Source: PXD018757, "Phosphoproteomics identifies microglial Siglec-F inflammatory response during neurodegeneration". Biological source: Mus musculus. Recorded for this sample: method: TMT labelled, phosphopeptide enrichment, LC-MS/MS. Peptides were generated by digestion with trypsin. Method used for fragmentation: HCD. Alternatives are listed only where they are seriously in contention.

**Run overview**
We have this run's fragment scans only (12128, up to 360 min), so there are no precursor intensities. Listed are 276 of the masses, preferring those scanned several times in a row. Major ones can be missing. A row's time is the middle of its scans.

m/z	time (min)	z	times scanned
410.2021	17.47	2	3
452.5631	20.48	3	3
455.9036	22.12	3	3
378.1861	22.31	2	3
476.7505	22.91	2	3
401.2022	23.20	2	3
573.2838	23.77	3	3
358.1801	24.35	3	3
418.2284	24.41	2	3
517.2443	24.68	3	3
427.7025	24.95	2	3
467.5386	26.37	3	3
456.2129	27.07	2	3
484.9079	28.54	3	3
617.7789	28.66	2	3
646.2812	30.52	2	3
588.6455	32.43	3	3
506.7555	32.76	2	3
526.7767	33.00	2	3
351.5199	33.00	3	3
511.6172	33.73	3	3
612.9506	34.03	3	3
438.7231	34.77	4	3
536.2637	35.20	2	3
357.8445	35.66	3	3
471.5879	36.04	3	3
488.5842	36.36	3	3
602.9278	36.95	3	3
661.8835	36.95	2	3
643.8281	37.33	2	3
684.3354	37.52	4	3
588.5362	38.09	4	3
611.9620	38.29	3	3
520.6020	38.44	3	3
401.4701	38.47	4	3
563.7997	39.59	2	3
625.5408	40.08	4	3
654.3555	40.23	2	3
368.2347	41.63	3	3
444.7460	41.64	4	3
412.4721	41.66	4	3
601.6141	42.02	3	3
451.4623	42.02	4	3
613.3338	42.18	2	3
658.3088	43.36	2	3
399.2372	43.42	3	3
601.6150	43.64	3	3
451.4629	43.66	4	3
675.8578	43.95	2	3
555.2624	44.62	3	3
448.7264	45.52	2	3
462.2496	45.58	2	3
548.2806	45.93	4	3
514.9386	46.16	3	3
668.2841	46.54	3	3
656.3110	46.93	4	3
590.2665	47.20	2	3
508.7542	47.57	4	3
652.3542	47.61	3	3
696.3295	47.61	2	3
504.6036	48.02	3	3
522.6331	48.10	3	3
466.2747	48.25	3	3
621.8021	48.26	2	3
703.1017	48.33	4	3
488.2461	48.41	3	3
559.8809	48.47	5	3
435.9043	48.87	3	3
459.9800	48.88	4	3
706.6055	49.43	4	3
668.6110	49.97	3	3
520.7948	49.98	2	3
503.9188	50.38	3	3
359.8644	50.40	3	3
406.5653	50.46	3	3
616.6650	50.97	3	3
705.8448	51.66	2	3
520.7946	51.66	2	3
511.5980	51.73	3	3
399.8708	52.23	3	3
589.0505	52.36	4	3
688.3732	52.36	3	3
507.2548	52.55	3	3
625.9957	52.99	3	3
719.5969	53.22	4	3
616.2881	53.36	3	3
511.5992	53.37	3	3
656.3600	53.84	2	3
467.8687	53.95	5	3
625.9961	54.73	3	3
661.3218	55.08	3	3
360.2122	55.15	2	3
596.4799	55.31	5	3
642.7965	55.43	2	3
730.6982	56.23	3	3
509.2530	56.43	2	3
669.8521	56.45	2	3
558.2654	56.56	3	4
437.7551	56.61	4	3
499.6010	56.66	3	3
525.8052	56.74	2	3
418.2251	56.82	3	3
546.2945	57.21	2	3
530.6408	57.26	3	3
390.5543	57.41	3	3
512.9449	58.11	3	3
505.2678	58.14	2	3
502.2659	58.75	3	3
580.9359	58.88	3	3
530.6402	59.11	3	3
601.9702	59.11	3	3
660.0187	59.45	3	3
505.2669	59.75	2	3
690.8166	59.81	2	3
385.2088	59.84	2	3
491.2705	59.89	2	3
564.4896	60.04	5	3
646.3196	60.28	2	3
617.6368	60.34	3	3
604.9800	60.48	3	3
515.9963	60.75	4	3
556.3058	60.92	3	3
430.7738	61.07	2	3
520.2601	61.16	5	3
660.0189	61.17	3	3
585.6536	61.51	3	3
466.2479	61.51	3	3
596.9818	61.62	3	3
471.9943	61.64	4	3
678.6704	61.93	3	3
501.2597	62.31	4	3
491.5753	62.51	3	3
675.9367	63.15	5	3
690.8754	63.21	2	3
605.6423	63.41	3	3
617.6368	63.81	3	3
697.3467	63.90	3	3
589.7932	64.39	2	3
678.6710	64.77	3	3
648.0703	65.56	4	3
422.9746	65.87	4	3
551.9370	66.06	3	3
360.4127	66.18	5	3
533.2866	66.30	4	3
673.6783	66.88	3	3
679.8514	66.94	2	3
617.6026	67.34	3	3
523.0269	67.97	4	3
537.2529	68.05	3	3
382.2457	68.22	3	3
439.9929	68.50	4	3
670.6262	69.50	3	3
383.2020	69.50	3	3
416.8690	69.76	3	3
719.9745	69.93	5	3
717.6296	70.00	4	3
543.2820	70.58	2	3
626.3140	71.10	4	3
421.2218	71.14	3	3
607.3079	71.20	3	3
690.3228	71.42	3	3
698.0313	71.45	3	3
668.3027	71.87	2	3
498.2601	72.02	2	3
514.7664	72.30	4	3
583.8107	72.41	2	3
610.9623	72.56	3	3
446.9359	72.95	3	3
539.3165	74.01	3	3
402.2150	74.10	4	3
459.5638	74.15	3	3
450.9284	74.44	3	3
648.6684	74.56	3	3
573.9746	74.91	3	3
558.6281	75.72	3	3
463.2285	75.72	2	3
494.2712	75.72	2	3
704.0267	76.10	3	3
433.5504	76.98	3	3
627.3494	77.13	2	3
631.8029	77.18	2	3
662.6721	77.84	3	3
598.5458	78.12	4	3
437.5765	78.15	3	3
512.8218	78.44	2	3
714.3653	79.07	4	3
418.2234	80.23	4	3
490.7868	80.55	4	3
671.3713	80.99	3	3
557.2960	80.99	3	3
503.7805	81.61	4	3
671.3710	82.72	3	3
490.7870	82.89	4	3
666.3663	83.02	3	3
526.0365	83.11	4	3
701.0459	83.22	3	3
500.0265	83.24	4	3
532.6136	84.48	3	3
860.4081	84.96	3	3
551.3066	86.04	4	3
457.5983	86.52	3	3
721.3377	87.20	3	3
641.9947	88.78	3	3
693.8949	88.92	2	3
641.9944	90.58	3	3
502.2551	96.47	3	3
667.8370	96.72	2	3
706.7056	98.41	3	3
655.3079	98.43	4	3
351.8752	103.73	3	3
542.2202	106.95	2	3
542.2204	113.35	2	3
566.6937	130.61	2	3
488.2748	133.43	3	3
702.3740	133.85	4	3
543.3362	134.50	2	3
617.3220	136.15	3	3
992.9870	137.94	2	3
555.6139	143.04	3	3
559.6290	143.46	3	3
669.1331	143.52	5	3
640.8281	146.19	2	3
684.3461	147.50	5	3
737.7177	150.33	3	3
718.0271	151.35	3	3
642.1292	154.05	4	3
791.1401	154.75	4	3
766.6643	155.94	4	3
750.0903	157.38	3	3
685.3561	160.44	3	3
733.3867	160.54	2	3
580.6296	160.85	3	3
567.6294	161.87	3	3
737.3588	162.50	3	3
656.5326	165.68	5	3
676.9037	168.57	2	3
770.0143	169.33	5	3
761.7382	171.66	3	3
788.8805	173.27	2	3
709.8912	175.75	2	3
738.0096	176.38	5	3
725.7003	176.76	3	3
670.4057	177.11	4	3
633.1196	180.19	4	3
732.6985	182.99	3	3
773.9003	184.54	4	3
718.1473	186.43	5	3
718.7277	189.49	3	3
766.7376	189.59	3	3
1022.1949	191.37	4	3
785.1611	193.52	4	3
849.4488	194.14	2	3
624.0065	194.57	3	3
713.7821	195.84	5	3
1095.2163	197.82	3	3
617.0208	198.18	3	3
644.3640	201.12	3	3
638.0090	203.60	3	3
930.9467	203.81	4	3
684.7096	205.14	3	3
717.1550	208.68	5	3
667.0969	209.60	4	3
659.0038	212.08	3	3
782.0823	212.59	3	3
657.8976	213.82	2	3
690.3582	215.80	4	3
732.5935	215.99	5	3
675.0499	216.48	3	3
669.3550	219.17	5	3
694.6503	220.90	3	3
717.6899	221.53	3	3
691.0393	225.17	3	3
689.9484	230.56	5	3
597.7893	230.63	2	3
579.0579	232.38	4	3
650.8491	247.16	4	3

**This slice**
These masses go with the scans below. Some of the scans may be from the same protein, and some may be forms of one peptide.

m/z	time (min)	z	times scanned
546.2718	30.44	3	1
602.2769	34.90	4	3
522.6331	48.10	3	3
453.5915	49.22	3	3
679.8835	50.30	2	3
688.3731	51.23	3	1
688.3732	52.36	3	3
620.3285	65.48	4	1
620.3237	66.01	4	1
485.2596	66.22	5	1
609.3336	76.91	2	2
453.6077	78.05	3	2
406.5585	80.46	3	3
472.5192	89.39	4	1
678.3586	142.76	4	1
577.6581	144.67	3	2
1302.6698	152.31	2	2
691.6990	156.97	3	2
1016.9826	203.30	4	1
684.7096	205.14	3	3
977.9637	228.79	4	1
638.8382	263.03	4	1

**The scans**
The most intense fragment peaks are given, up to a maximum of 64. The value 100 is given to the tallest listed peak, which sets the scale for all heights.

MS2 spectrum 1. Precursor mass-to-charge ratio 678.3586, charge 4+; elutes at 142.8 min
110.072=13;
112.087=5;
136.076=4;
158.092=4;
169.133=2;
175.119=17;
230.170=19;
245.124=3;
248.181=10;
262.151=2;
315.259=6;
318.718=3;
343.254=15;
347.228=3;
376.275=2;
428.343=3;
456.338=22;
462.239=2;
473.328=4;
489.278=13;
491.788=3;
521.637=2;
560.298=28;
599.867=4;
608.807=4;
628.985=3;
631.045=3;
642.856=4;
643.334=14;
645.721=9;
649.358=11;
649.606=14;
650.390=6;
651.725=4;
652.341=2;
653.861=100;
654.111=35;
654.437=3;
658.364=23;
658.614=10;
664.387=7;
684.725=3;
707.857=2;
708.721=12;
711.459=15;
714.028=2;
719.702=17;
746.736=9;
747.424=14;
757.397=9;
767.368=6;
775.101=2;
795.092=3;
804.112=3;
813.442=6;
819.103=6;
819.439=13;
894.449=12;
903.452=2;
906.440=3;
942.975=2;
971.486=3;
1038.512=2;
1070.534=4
Interpretation: (tmt)-LLPTGPPHREPS(ph)PVRYDNLSR
How sure: almost certain, 99%
Marked peaks: y1 (175.119); y2 (262.151); y4 (489.278); y6 (767.368); y7^2+ (462.239); y9^2+ (560.298); b1 (343.254); b2 (456.338); b4 (654.437); b5 (711.459); b9^2+ (599.867); b10^2+ (664.387); y1-17 (158.092); y2-17 (245.124); y7-17 (906.440); y11-98^2+ (643.334); y12-98^2+ (707.857); b12-98^2+ (747.424); a1 (315.259); a2 (428.343); prec-98^4+ (653.861); imm. H (110.072); imm. R-17 (112.087); imm. Y (136.076); tag ion (230.170); prec-98^4+ isotope (654.111)

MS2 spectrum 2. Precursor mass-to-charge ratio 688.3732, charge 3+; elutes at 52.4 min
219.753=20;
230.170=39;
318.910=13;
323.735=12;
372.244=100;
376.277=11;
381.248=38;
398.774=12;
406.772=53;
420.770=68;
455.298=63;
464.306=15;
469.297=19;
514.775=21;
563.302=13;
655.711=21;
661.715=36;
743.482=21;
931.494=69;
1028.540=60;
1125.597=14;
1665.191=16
Interpretation: (tmt)-SK(tmt)S(ph)PPPPEEEAK(tmt)
How sure: more likely than not, 75%
Also possible: (tmt)-S(ph)K(tmt)SPPPPEEEAK(tmt) - less likely, 10%
Marked peaks, taking the likeliest candidate: y1 (376.277); y6 (931.494); y7 (1028.540); y7^2+ (514.775); y8 (1125.597); y8^2+ (563.302); b3-98 (743.482); b3-98^2+ (372.244); b4-98^2+ (420.770); b5-98^2+ (469.297); prec-98^3+ (655.711); tag ion (230.170)

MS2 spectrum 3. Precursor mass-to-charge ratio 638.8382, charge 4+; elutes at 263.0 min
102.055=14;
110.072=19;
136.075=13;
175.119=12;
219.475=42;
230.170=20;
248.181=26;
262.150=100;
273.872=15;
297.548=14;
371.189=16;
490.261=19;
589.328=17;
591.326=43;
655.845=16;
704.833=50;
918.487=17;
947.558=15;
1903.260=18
Interpretation: (tmt)-QRS(ph)LEQLDELITDLVIDSR
How sure: highly likely, 90%
Marked peaks: y1 (175.119); y2 (262.150); y4 (490.261); y5 (589.328); y8 (918.487); b9^2+ (704.833); b8-98^2+ (591.326); b9-98^2+ (655.845); int. LEQ (371.189); imm. E (102.055); tag ion (230.170)

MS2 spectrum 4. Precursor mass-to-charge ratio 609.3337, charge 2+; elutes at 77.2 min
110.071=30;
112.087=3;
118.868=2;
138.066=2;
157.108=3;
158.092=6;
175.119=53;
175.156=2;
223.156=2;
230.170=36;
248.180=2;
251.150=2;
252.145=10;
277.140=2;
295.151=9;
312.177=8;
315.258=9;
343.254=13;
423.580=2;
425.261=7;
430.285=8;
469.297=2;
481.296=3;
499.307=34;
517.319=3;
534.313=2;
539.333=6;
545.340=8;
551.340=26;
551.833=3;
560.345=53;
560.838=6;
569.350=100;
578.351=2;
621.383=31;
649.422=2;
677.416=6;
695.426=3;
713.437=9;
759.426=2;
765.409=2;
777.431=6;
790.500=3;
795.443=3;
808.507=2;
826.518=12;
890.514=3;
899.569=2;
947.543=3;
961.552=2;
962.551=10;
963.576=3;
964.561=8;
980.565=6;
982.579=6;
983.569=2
Interpretation: (tmt)-LSS(ph)PVLHR
How sure: almost certain, 99%
Marked peaks: y1 (175.119); y2 (312.177); y3 (425.261); y5 (621.383); b1 (343.254); b2 (430.285); y1-18 (157.108); y1-17 (158.092); y2-17 (295.151); y7-98 (777.431); b3-98 (499.307); b5-98 (695.426); b6-98 (808.507); a1 (315.258); prec-98^2+ (560.345); int. LH-28 (223.156); int. LH (251.150); imm. H (110.071); imm. R-17 (112.087); tag ion (230.170)

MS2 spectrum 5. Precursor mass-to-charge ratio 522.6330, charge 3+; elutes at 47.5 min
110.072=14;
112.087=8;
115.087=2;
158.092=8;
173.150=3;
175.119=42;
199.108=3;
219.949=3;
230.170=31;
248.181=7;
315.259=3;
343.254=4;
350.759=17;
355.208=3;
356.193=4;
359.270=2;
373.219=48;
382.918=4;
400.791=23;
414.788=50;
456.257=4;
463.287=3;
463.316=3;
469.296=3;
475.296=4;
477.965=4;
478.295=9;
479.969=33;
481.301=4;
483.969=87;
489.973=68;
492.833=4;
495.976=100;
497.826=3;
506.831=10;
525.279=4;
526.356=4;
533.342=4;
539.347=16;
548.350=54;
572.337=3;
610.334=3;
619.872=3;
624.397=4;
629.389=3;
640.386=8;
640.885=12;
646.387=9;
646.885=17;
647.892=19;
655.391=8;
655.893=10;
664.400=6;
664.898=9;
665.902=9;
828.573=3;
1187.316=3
Interpretation: (tmt)-LK(tmt)QPST(ph)PTR
How sure: highly likely, 95%
Also possible: (tmt)-LK(tmt)QPS(ph)TPTR - less likely, 5%
Marked peaks, taking the likeliest candidate: y1 (175.119); y3 (373.219); b1 (343.254); b2^2+ (350.759); b3 (828.573); b3^2+ (414.788); b4^2+ (463.316); b5^2+ (506.831); y1-17 (158.092); y3-18 (355.208); y3-17 (356.193); y4-98 (456.257); b5-18^2+ (497.826); b6-98^2+ (548.350); a1 (315.259); prec-98^3+ (489.973); imm. R-17 (112.087); tag ion (230.170)

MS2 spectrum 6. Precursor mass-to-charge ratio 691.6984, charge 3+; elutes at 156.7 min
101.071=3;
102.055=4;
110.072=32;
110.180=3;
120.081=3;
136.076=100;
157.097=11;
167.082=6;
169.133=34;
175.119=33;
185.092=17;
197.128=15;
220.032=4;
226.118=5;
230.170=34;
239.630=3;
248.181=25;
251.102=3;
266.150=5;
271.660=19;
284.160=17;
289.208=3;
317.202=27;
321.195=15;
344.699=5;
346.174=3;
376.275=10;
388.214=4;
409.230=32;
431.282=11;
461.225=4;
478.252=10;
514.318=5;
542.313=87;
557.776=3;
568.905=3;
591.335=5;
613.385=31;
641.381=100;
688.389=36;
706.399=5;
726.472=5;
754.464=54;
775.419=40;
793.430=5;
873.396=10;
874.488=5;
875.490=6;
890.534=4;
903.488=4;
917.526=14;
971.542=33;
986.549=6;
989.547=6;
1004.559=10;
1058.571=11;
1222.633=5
Interpretation: (tmt)-SPQVLYSPVSPLS(ph)PHR
How sure: almost certain, 99%
Marked peaks: y1 (175.119); y3 (409.230); y7 (873.396); b1 (317.202); b3 (542.313); b4 (641.381); b5 (754.464); b6 (917.526); b7 (1004.559); y4-98 (478.252); y4-98^2+ (239.630); y5-98 (591.335); y6-98 (688.389); y6-98^2+ (344.699); y7-98 (775.419); y7-98^2+ (388.214); y8-98 (874.488); y9-98 (971.542); y10-98 (1058.571); b7-18 (986.549); a1 (289.208); a3 (514.318); a4 (613.385); a5 (726.472); int. SP-28 (157.097); int. SP-18 (167.082); int. PV-28 (169.133); int. SP (185.092); int. PV (197.128); int. PQ (226.118); int. YS (251.102); int. SPV-18 (266.150); int. SPV (284.160); imm. Q (101.071); imm. H (110.072); imm. Y (136.076); tag ion (230.170)

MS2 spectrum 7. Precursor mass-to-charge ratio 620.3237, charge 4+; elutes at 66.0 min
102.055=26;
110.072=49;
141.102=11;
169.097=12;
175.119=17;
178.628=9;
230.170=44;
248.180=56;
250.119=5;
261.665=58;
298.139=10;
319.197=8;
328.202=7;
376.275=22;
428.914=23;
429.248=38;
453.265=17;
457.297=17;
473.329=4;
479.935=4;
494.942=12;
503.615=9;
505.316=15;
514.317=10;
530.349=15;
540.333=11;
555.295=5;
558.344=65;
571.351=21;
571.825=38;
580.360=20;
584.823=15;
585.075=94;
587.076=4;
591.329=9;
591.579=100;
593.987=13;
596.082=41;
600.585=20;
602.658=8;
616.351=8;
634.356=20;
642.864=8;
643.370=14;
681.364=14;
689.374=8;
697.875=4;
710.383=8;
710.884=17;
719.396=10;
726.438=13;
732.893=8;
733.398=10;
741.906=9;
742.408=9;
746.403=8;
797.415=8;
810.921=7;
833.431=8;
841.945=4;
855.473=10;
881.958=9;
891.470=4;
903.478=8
Interpretation: (tmt)-GLGTPAEATS(ph)PPRPRPGPTGPR
How sure: more likely than not, 75%
Also possible: (tmt)-GLGTPAEAT(ph)SPPRPRPGPTGPR - less likely, 15%
Marked peaks, taking the likeliest candidate: y1 (175.119); y7 (681.364); y12^2+ (642.864); y12^3+ (428.914); b3 (457.297); b4 (558.344); b6 (726.438); b7 (855.473); y12-17^2+ (634.356); b4-18 (540.333); a4 (530.349); imm. E (102.055); tag ion (230.170)

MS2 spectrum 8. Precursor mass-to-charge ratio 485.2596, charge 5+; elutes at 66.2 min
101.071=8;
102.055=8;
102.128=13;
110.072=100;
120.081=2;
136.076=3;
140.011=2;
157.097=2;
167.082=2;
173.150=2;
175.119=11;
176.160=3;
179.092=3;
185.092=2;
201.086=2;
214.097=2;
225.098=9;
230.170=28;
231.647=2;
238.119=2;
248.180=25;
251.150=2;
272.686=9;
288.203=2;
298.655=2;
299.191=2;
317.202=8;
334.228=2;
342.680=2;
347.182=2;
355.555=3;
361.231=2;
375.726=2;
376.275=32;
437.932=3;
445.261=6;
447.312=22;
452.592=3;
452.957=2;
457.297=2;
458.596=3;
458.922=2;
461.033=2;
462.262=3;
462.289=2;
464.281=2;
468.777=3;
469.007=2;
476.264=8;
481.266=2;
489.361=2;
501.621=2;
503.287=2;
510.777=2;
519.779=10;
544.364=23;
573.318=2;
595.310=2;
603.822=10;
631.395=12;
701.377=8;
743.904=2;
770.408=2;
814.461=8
Interpretation: (tmt)-SQQQLHSPALS(ph)PAHSPAK(tmt)
How sure: highly likely, 95%
Marked peaks: y1 (376.275); y2 (447.312); y3 (544.364); y3^2+ (272.686); y4 (631.395); y7^2+ (468.777); b1 (317.202); b2 (445.261); b3 (573.318); b4 (701.377); b5 (814.461); b6^2+ (476.264); b7^2+ (519.779); b9^2+ (603.822); y5-18^2+ (375.726); y8-98^2+ (503.287); b7-18^2+ (510.777); b9-17^2+ (595.310); int. SP-28 (157.097); int. SP-18 (167.082); int. SP (185.092); int. HS (225.098); int. LH (251.150); imm. Q (101.071); imm. H (110.072); tag ion (230.170)

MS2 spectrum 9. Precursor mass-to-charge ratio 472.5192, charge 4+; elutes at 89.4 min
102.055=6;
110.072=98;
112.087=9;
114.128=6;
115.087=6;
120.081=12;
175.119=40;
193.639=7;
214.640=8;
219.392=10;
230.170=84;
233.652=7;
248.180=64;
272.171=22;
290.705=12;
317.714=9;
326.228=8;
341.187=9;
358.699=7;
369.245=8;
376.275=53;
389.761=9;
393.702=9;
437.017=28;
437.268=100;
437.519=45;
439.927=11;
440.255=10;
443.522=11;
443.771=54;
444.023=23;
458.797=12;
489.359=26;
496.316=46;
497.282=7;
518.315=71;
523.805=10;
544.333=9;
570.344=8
Interpretation: (tmt)-RPPVVVNLSTS(ph)PRR
How sure: about even, 60%
Also possible: (tmt)-RPPVVVNLS(ph)TSPRR - less likely, 20%; (tmt)-RPPVVVNLST(ph)SPRR - less likely, 10%
Marked peaks, taking the likeliest candidate: y1 (175.119); y3^2+ (214.640); b1^2+ (193.639); b5^2+ (389.761); b7^2+ (496.316); b2-17^2+ (233.652); imm. R-17 (112.087); tag ion (230.170)

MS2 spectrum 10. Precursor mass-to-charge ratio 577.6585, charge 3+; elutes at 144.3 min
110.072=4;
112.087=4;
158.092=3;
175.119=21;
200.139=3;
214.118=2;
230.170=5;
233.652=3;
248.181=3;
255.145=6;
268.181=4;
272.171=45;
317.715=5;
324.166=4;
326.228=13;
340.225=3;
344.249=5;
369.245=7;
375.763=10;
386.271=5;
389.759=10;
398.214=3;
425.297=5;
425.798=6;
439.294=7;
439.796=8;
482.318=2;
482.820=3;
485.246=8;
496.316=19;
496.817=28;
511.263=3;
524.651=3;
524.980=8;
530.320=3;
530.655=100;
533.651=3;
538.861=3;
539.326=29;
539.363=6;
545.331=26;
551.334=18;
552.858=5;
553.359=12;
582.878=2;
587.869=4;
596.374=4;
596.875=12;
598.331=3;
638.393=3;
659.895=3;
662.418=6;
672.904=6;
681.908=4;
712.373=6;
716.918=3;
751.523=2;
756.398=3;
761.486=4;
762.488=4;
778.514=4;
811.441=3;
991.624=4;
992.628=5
Interpretation: (tmt)-RPPVVVNLSTS(ph)PR
How sure: highly likely, 90%
Marked peaks: y1 (175.119); y2 (272.171); b1 (386.271); b4^2+ (340.225); b5 (778.514); b5^2+ (389.759); b6^2+ (439.294); b7 (991.624); b7^2+ (496.316); b8^2+ (552.858); b9^2+ (596.374); y1-17 (158.092); y2-17 (255.145); y7-98 (756.398); b2-17^2+ (233.652); b4-17 (662.418); b5-17 (761.486); imm. R-17 (112.087); tag ion (230.170); b6^2+ isotope (439.796)

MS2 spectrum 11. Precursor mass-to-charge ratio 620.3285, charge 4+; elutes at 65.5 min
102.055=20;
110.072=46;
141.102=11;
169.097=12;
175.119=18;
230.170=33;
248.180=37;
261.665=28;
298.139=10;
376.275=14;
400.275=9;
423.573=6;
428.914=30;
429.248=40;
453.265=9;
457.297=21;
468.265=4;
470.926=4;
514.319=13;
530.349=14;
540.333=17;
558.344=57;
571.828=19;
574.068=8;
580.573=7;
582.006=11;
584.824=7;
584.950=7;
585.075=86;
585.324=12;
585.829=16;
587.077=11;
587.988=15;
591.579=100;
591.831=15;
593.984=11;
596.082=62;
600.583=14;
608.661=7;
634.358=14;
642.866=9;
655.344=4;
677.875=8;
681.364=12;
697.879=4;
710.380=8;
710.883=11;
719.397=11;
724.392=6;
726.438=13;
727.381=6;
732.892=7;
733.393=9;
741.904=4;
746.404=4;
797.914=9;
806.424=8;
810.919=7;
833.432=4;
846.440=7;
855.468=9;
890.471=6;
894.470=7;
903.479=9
Interpretation: (tmt)-GLGTPAEATS(ph)PPRPRPGPTGPR
How sure: more likely than not, 75%
Also possible: (tmt)-GLGTPAEAT(ph)SPPRPRPGPTGPR - less likely, 15%
Marked peaks, taking the likeliest candidate: y1 (175.119); y7 (681.364); y12^2+ (642.866); y12^3+ (428.914); y16^3+ (584.950); b2 (400.275); b3 (457.297); b4 (558.344); b6 (726.438); b7 (855.468); y11-17^2+ (585.829); y12-17^2+ (634.358); b4-18 (540.333); a4 (530.349); int. PAE (298.139); imm. E (102.055); tag ion (230.170); y12^3+ isotope (429.248)

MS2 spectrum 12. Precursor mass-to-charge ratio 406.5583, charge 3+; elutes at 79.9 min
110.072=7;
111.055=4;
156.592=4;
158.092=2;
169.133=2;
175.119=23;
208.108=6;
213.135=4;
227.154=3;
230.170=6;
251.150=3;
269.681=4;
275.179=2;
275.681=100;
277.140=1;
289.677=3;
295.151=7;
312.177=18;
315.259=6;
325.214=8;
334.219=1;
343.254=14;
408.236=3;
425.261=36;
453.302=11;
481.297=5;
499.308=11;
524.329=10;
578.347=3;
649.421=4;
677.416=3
The same neutral mass as scan 4, at another charge, but 3 min later. Shared peaks include that scan's b1, y1, y2 and y3.
Interpretation: (tmt)-LSS(ph)PVLHR
How sure: more likely than not, 75%
Also possible: (tmt)-LS(ph)SPVLHR - less likely, 20%
Marked peaks, taking the likeliest candidate: y1 (175.119); y2 (312.177); y2^2+ (156.592); y3 (425.261); y3^2+ (213.135); y4 (524.329); b1 (343.254); y1-17 (158.092); y2-17 (295.151); y3-17 (408.236); b3-98 (499.308); a1 (315.259); int. LH (251.150); imm. H (110.072); tag ion (230.170)

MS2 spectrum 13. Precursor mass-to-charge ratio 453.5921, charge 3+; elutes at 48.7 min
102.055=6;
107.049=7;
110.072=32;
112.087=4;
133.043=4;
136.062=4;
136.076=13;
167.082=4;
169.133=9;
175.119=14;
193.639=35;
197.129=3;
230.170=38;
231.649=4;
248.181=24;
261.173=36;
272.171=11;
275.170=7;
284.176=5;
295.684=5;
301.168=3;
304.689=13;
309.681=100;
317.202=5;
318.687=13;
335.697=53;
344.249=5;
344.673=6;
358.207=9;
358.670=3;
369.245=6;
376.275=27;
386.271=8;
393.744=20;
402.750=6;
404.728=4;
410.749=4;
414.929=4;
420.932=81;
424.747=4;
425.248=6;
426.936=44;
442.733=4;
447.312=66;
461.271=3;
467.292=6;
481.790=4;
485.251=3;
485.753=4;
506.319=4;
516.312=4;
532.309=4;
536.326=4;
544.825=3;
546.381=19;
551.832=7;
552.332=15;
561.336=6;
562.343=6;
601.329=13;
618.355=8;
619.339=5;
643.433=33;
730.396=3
Interpretation: (tmt)-RYS(ph)PVAK(tmt)
How sure: almost certain, 99%
Marked peaks: y1 (376.275); y2 (447.312); y3 (546.381); y4 (643.433); b1 (386.271); b1^2+ (193.639); b2^2+ (275.170); b3^2+ (358.670); b2-17 (532.309); b3-98 (618.355); b3-98^2+ (309.681); b4-98^2+ (358.207); prec-98^3+ (420.932); int. PV-28 (169.133); int. PV (197.129); imm. R-17 (112.087); imm. Y (136.076); tag ion (230.170)

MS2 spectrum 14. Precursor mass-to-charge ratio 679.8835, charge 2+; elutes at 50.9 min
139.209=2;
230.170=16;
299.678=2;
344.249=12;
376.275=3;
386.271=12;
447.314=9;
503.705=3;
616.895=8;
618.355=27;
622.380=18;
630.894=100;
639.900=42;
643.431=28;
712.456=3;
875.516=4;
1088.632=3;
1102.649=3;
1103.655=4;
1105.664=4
The same neutral mass as scan 13, in a different charge state, but 2 min later. Shared peaks include scan 13's b1, y1, y2 and y4.
Interpretation: (tmt)-RYS(ph)PVAK(tmt)
How sure: almost certain, 99%
Marked peaks: y1 (376.275); y2 (447.314); y4 (643.431); b1 (386.271); y5-98 (712.456); y6-98 (875.516); b3-98 (618.355); prec-98^2+ (630.894); tag ion (230.170)

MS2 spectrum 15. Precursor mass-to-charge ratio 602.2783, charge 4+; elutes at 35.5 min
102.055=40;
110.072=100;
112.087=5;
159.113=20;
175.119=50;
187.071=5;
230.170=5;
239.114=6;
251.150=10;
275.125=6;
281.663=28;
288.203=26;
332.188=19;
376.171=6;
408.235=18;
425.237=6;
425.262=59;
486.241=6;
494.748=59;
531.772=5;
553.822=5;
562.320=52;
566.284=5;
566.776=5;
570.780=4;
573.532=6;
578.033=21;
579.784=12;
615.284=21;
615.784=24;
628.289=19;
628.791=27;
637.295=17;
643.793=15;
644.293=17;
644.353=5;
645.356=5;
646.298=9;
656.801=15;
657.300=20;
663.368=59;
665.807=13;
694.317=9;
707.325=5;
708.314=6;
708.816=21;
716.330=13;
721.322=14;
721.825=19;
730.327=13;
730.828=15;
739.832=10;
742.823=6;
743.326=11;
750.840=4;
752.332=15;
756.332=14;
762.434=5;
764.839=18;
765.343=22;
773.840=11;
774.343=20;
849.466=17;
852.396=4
Interpretation: (tmt)-REEQTDTS(ph)DGESVTHHIR
How sure: more likely than not, 65%
Also possible: (tmt)-REEQTDT(ph)SDGESVTHHIR - less likely, 30%
Marked peaks, taking the likeliest candidate: y1 (175.119); y2 (288.203); y3 (425.262); y4 (562.320); y4^2+ (281.663); y5 (663.368); y5^2+ (332.188); y6 (762.434); y7 (849.466); y7^2+ (425.237); b3 (644.353); b6^2+ (494.748); y3-17 (408.235); y5-18 (645.356); y10-18^2+ (566.776); b8-98^2+ (579.784); b9-98^2+ (637.295); b10-98^2+ (665.807); b11-98^2+ (730.327); b12-98^2+ (773.840); int. GE (187.071); int. TH (239.114); int. HI (251.150); int. HH (275.125); int. THH (376.171); imm. E (102.055); imm. H (110.072); imm. R-17 (112.087); tag ion (230.170); b11-98^2+ isotope (730.828); b12-98^2+ isotope (774.343)

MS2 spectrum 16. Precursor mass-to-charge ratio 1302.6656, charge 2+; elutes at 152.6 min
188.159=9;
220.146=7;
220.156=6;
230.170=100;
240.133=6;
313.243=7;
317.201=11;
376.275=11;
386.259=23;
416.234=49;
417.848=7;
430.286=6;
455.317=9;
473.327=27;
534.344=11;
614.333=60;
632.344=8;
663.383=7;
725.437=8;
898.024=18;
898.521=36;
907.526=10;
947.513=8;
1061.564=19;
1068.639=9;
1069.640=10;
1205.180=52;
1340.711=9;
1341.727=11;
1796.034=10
Interpretation: (tmt)-SLS(ph)DPK(tmt)PLS(ph)PTAEESAK(tmt)
How sure: highly likely, 95%
Marked peaks: y1 (376.275); y3 (534.344); y4 (663.383); y8 (1061.564); b1 (317.201); b2 (430.286); y11-98 (1340.711); y13-98^2+ (898.024); b4-98 (614.333); b6-98 (1068.639); tag ion (230.170); y13-98^2+ isotope (898.521); b6-98 isotope (1069.640)

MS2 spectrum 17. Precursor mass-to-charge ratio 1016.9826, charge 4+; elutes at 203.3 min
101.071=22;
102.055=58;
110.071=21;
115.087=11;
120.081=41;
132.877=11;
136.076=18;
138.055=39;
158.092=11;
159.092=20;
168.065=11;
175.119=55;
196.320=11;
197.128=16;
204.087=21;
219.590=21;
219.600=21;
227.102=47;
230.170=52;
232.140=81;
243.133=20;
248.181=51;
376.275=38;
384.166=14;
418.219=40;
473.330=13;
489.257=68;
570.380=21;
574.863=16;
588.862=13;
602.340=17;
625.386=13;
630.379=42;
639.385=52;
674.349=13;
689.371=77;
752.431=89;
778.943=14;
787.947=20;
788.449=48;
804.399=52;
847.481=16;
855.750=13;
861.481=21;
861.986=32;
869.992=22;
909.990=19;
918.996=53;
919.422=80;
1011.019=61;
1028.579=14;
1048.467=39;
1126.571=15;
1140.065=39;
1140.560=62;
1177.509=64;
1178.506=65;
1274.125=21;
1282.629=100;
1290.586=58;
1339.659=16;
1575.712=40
Interpretation: (tmt)-RRPHSLSITPEAFDS(ph)DEELGDILEEDDSLAWGR
How sure: highly likely, 95%
Marked peaks: y1 (175.119); y2 (232.140); y3 (418.219); y4 (489.257); y5 (602.340); y6 (689.371); y7 (804.399); y8 (919.422); y9 (1048.467); y10 (1177.509); y11 (1290.586); y14 (1575.712); b8^2+ (588.862); b9^2+ (639.385); b11^2+ (752.431); b12^2+ (787.947); b13^2+ (861.481); b14^2+ (918.996); y1-17 (158.092); b9-18^2+ (630.379); b12-18^2+ (778.943); b14-18^2+ (909.990); b16-98^2+ (1011.019); b18-98^2+ (1140.065); b21-98^2+ (1282.629); int. PE (227.102); int. EL (243.133); imm. E (102.055); imm. H (110.071); imm. F (120.081); imm. W (159.092); tag ion (230.170); b13^2+ isotope (861.986); b18-98^2+ isotope (1140.560); y10 isotope (1178.506)

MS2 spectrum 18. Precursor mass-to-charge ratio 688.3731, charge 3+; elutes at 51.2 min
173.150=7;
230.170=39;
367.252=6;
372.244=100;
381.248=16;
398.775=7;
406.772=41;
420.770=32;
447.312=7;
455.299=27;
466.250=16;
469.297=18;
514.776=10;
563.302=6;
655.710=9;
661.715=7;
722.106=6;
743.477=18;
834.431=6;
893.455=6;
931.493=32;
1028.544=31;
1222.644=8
Interpretation: (tmt)-SK(tmt)S(ph)PPPPEEEAK(tmt)
How sure: more likely than not, 80%
Also possible: (tmt)-S(ph)K(tmt)SPPPPEEEAK(tmt) - less likely, 20%
Marked peaks, taking the likeliest candidate: y2 (447.312); y5 (834.431); y6 (931.493); y6^2+ (466.250); y7 (1028.544); y7^2+ (514.776); y8^2+ (563.302); y9 (1222.644); b3-98 (743.477); b3-98^2+ (372.244); b4-98^2+ (420.770); b5-98^2+ (469.297); prec-98^3+ (655.710); tag ion (230.170)

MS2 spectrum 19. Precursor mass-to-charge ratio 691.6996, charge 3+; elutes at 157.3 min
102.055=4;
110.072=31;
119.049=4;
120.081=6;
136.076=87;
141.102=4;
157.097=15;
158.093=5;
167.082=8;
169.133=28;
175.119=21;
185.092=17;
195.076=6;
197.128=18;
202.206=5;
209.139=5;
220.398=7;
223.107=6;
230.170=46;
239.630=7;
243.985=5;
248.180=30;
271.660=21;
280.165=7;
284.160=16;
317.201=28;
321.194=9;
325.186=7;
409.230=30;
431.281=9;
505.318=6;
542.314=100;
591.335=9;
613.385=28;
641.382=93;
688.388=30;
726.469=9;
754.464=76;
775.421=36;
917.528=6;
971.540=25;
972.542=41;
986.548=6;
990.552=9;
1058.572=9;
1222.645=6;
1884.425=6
Same precursor as scan 6. Recurring here: that scan's b1, b3, b4, b5, b6, y1 and y3.
Interpretation: (tmt)-SPQVLYSPVSPLS(ph)PHR
How sure: almost certain, 99%
Marked peaks: y1 (175.119); y3 (409.230); b1 (317.201); b3 (542.314); b4 (641.382); b5 (754.464); b6 (917.528); y1-17 (158.093); y4-98^2+ (239.630); y5-98 (591.335); y6-98 (688.388); y7-98 (775.421); y9-98 (971.540); y10-98 (1058.572); b7-18 (986.548); a4 (613.385); a5 (726.469); int. SP-28 (157.097); int. SP-18 (167.082); int. PV-28 (169.133); int. SP (185.092); int. PV (197.128); int. SPV (284.160); int. PQV (325.186); imm. H (110.072); imm. Y (136.076); tag ion (230.170)

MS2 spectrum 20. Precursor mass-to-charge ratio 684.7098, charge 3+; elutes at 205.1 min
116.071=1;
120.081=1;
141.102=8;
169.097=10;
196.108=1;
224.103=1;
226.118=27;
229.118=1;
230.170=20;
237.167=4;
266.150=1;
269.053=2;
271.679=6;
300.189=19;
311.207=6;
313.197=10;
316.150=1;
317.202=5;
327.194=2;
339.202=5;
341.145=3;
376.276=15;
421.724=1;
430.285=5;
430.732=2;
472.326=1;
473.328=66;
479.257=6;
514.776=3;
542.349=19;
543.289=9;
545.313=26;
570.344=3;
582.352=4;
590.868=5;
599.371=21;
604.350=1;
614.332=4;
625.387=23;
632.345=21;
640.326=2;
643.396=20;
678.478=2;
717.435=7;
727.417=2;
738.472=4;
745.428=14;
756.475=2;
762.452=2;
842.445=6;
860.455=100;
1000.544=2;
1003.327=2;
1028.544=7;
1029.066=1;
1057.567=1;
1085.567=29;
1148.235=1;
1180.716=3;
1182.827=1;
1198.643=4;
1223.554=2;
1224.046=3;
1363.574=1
Interpretation: (tmt)-SLDSLDPAGLLTS(ph)PK(tmt)
How sure: almost certain, 99%
Marked peaks: y1 (376.276); y2 (473.328); y2^2+ (237.167); y3 (640.326); b1 (317.202); b2 (430.285); b3 (545.313); b4 (632.345); b5 (745.428); b6 (860.455); b8 (1028.544); b9 (1085.567); b10 (1198.643); y3-98 (542.349); y3-98^2+ (271.679); y4-98 (643.396); y5-98 (756.475); b4-18 (614.332); b5-18 (727.417); b6-18 (842.445); a4 (604.350); a5 (717.435); a8 (1000.544); a9 (1057.567); int. PA-28 (141.102); int. PA (169.097); int. PAG (226.118); int. LD (229.118); int. TS(ph) (269.053); int. LDS (316.150); int. PAGL (339.202); int. DPAG (341.145); tag ion (230.170)

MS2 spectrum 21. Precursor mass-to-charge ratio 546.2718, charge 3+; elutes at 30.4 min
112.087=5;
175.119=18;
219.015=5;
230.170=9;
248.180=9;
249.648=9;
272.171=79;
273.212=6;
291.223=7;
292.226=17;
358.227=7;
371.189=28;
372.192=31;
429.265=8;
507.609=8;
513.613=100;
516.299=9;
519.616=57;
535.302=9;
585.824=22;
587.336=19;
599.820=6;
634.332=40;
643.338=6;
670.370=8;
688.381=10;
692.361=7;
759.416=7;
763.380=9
Interpretation: (tmt)-QASATAPGRES(ph)PR
How sure: almost certain, 99%
Marked peaks: y1 (175.119); y2 (272.171); b1 (358.227); b2 (429.265); b3 (516.299); b4 (587.336); b5 (688.381); b6 (759.416); b9^2+ (535.302); b10^2+ (599.820); b5-18 (670.370); b11-98^2+ (634.332); prec-98^3+ (513.613); imm. R-17 (112.087); tag ion (230.170)

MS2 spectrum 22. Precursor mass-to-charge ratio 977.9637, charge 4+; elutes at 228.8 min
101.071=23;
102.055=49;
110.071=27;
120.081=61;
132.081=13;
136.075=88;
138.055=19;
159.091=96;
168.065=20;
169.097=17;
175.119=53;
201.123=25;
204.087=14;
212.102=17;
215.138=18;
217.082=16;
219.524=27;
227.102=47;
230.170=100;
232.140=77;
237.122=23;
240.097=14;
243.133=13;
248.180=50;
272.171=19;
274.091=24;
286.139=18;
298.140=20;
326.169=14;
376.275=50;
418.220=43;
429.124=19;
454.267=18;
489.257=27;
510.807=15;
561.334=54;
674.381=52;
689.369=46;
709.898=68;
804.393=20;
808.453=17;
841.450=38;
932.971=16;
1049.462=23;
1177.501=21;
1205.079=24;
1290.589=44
Compared with scan 17, the neutral mass is about 156.08 Da lighter. Recurring here: scan 17's y1, y2, y3, y4, y6, y7, y10 and y11. Shifted by that mass, divided by the ion's charge: that scan's b9^2+ to 561.334 (b8^2+ here), b11^2+ to 674.381 (b10^2+ here), b12^2+ to 709.898 (b11^2+ here).
Interpretation: (tmt)-RPHSLSITPEAFDS(ph)DEELGDILEEDDSLAWGR
How sure: highly likely, 90%
Marked peaks: y1 (175.119); y2 (232.140); y3 (418.220); y4 (489.257); y6 (689.369); y7 (804.393); y10 (1177.501); y11 (1290.589); b6^2+ (454.267); b7^2+ (510.807); b8^2+ (561.334); b10^2+ (674.381); b11^2+ (709.898); b15-98^2+ (932.971); int. SL (201.123); int. IT (215.138); int. PE (227.102); int. EL (243.133); int. LGD (286.139); int. PEA (298.140); imm. E (102.055); imm. H (110.071); imm. F (120.081); imm. W (159.091); tag ion (230.170)

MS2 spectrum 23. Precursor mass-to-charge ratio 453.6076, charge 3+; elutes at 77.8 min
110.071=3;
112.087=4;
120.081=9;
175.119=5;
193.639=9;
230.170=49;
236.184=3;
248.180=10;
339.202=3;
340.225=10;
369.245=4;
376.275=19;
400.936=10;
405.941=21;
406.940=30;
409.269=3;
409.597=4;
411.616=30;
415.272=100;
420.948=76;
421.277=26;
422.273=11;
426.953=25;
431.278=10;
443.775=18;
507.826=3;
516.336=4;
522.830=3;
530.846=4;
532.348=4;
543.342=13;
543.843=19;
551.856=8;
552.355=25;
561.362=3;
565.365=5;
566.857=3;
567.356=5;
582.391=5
Interpretation: unidentified

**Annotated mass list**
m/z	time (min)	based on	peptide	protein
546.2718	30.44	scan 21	(tmt)-QASATAPGRES(ph)PR	Bsn
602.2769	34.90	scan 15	(tmt)-REEQTDTS(ph)DGESVTHHIR (site uncertain)	Gnl1
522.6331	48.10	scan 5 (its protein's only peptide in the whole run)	(tmt)-LK(tmt)QPST(ph)PTR (site uncertain)	Map2k2 (rests on one peptide)
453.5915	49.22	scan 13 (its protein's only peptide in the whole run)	(tmt)-RYS(ph)PVAK(tmt)	Dlg4 (rests on one peptide)
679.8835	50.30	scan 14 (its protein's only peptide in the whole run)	(tmt)-RYS(ph)PVAK(tmt)	Dlg4 (rests on one peptide)
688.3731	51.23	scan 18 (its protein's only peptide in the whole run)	(tmt)-SK(tmt)S(ph)PPPPEEEAK(tmt) (site uncertain)	Hnrnpul2 (rests on one peptide)
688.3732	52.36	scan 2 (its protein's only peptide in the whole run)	(tmt)-SK(tmt)S(ph)PPPPEEEAK(tmt) (site uncertain)	Hnrnpul2 (rests on one peptide)
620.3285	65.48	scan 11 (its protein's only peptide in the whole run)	(tmt)-GLGTPAEATS(ph)PPRPRPGPTGPR (site uncertain)	Grik5 (rests on one peptide)
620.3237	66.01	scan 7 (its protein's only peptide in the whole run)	(tmt)-GLGTPAEATS(ph)PPRPRPGPTGPR (site uncertain)	Grik5 (rests on one peptide)
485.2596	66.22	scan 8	(tmt)-SQQQLHSPALS(ph)PAHSPAK(tmt)	Bsn
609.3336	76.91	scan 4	(tmt)-LSS(ph)PVLHR	Dbn1
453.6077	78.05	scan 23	unknown	-
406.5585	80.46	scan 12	(tmt)-LSS(ph)PVLHR (site uncertain)	Dbn1
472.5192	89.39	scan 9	(tmt)-RPPVVVNLSTS(ph)PRR (site uncertain)	Ajm1
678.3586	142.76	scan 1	(tmt)-LLPTGPPHREPS(ph)PVRYDNLSR	Zdhhc5
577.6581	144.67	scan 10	(tmt)-RPPVVVNLSTS(ph)PR	Ajm1
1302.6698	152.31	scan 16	(tmt)-SLS(ph)DPK(tmt)PLS(ph)PTAEESAK(tmt)	Bsn
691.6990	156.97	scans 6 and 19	(tmt)-SPQVLYSPVSPLS(ph)PHR	Bsn
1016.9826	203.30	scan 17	(tmt)-RRPHSLSITPEAFDS(ph)DEELGDILEEDDSLAWGR	Bsn
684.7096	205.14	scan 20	(tmt)-SLDSLDPAGLLTS(ph)PK(tmt)	Dlgap1
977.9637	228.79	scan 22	(tmt)-RPHSLSITPEAFDS(ph)DEELGDILEEDDSLAWGR	Bsn
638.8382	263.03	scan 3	(tmt)-QRS(ph)LEQLDELITDLVIDSR	Ajm1

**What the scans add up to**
- Scans 3, 9 and 10: 3 peptides of Apical junction component 1 homolog (Ajm1, A2AJA9). These scans cover residues 489-502 and 574-592 of its 974 residues.
- Scans 6, 8, 16, 17, 19, 21 and 22: 6 peptides of Protein bassoon (Bsn, O88737). These scans cover residues 95-107, 235-252, 775-807, 2799-2814 and 2858-2874 of its 3942 residues.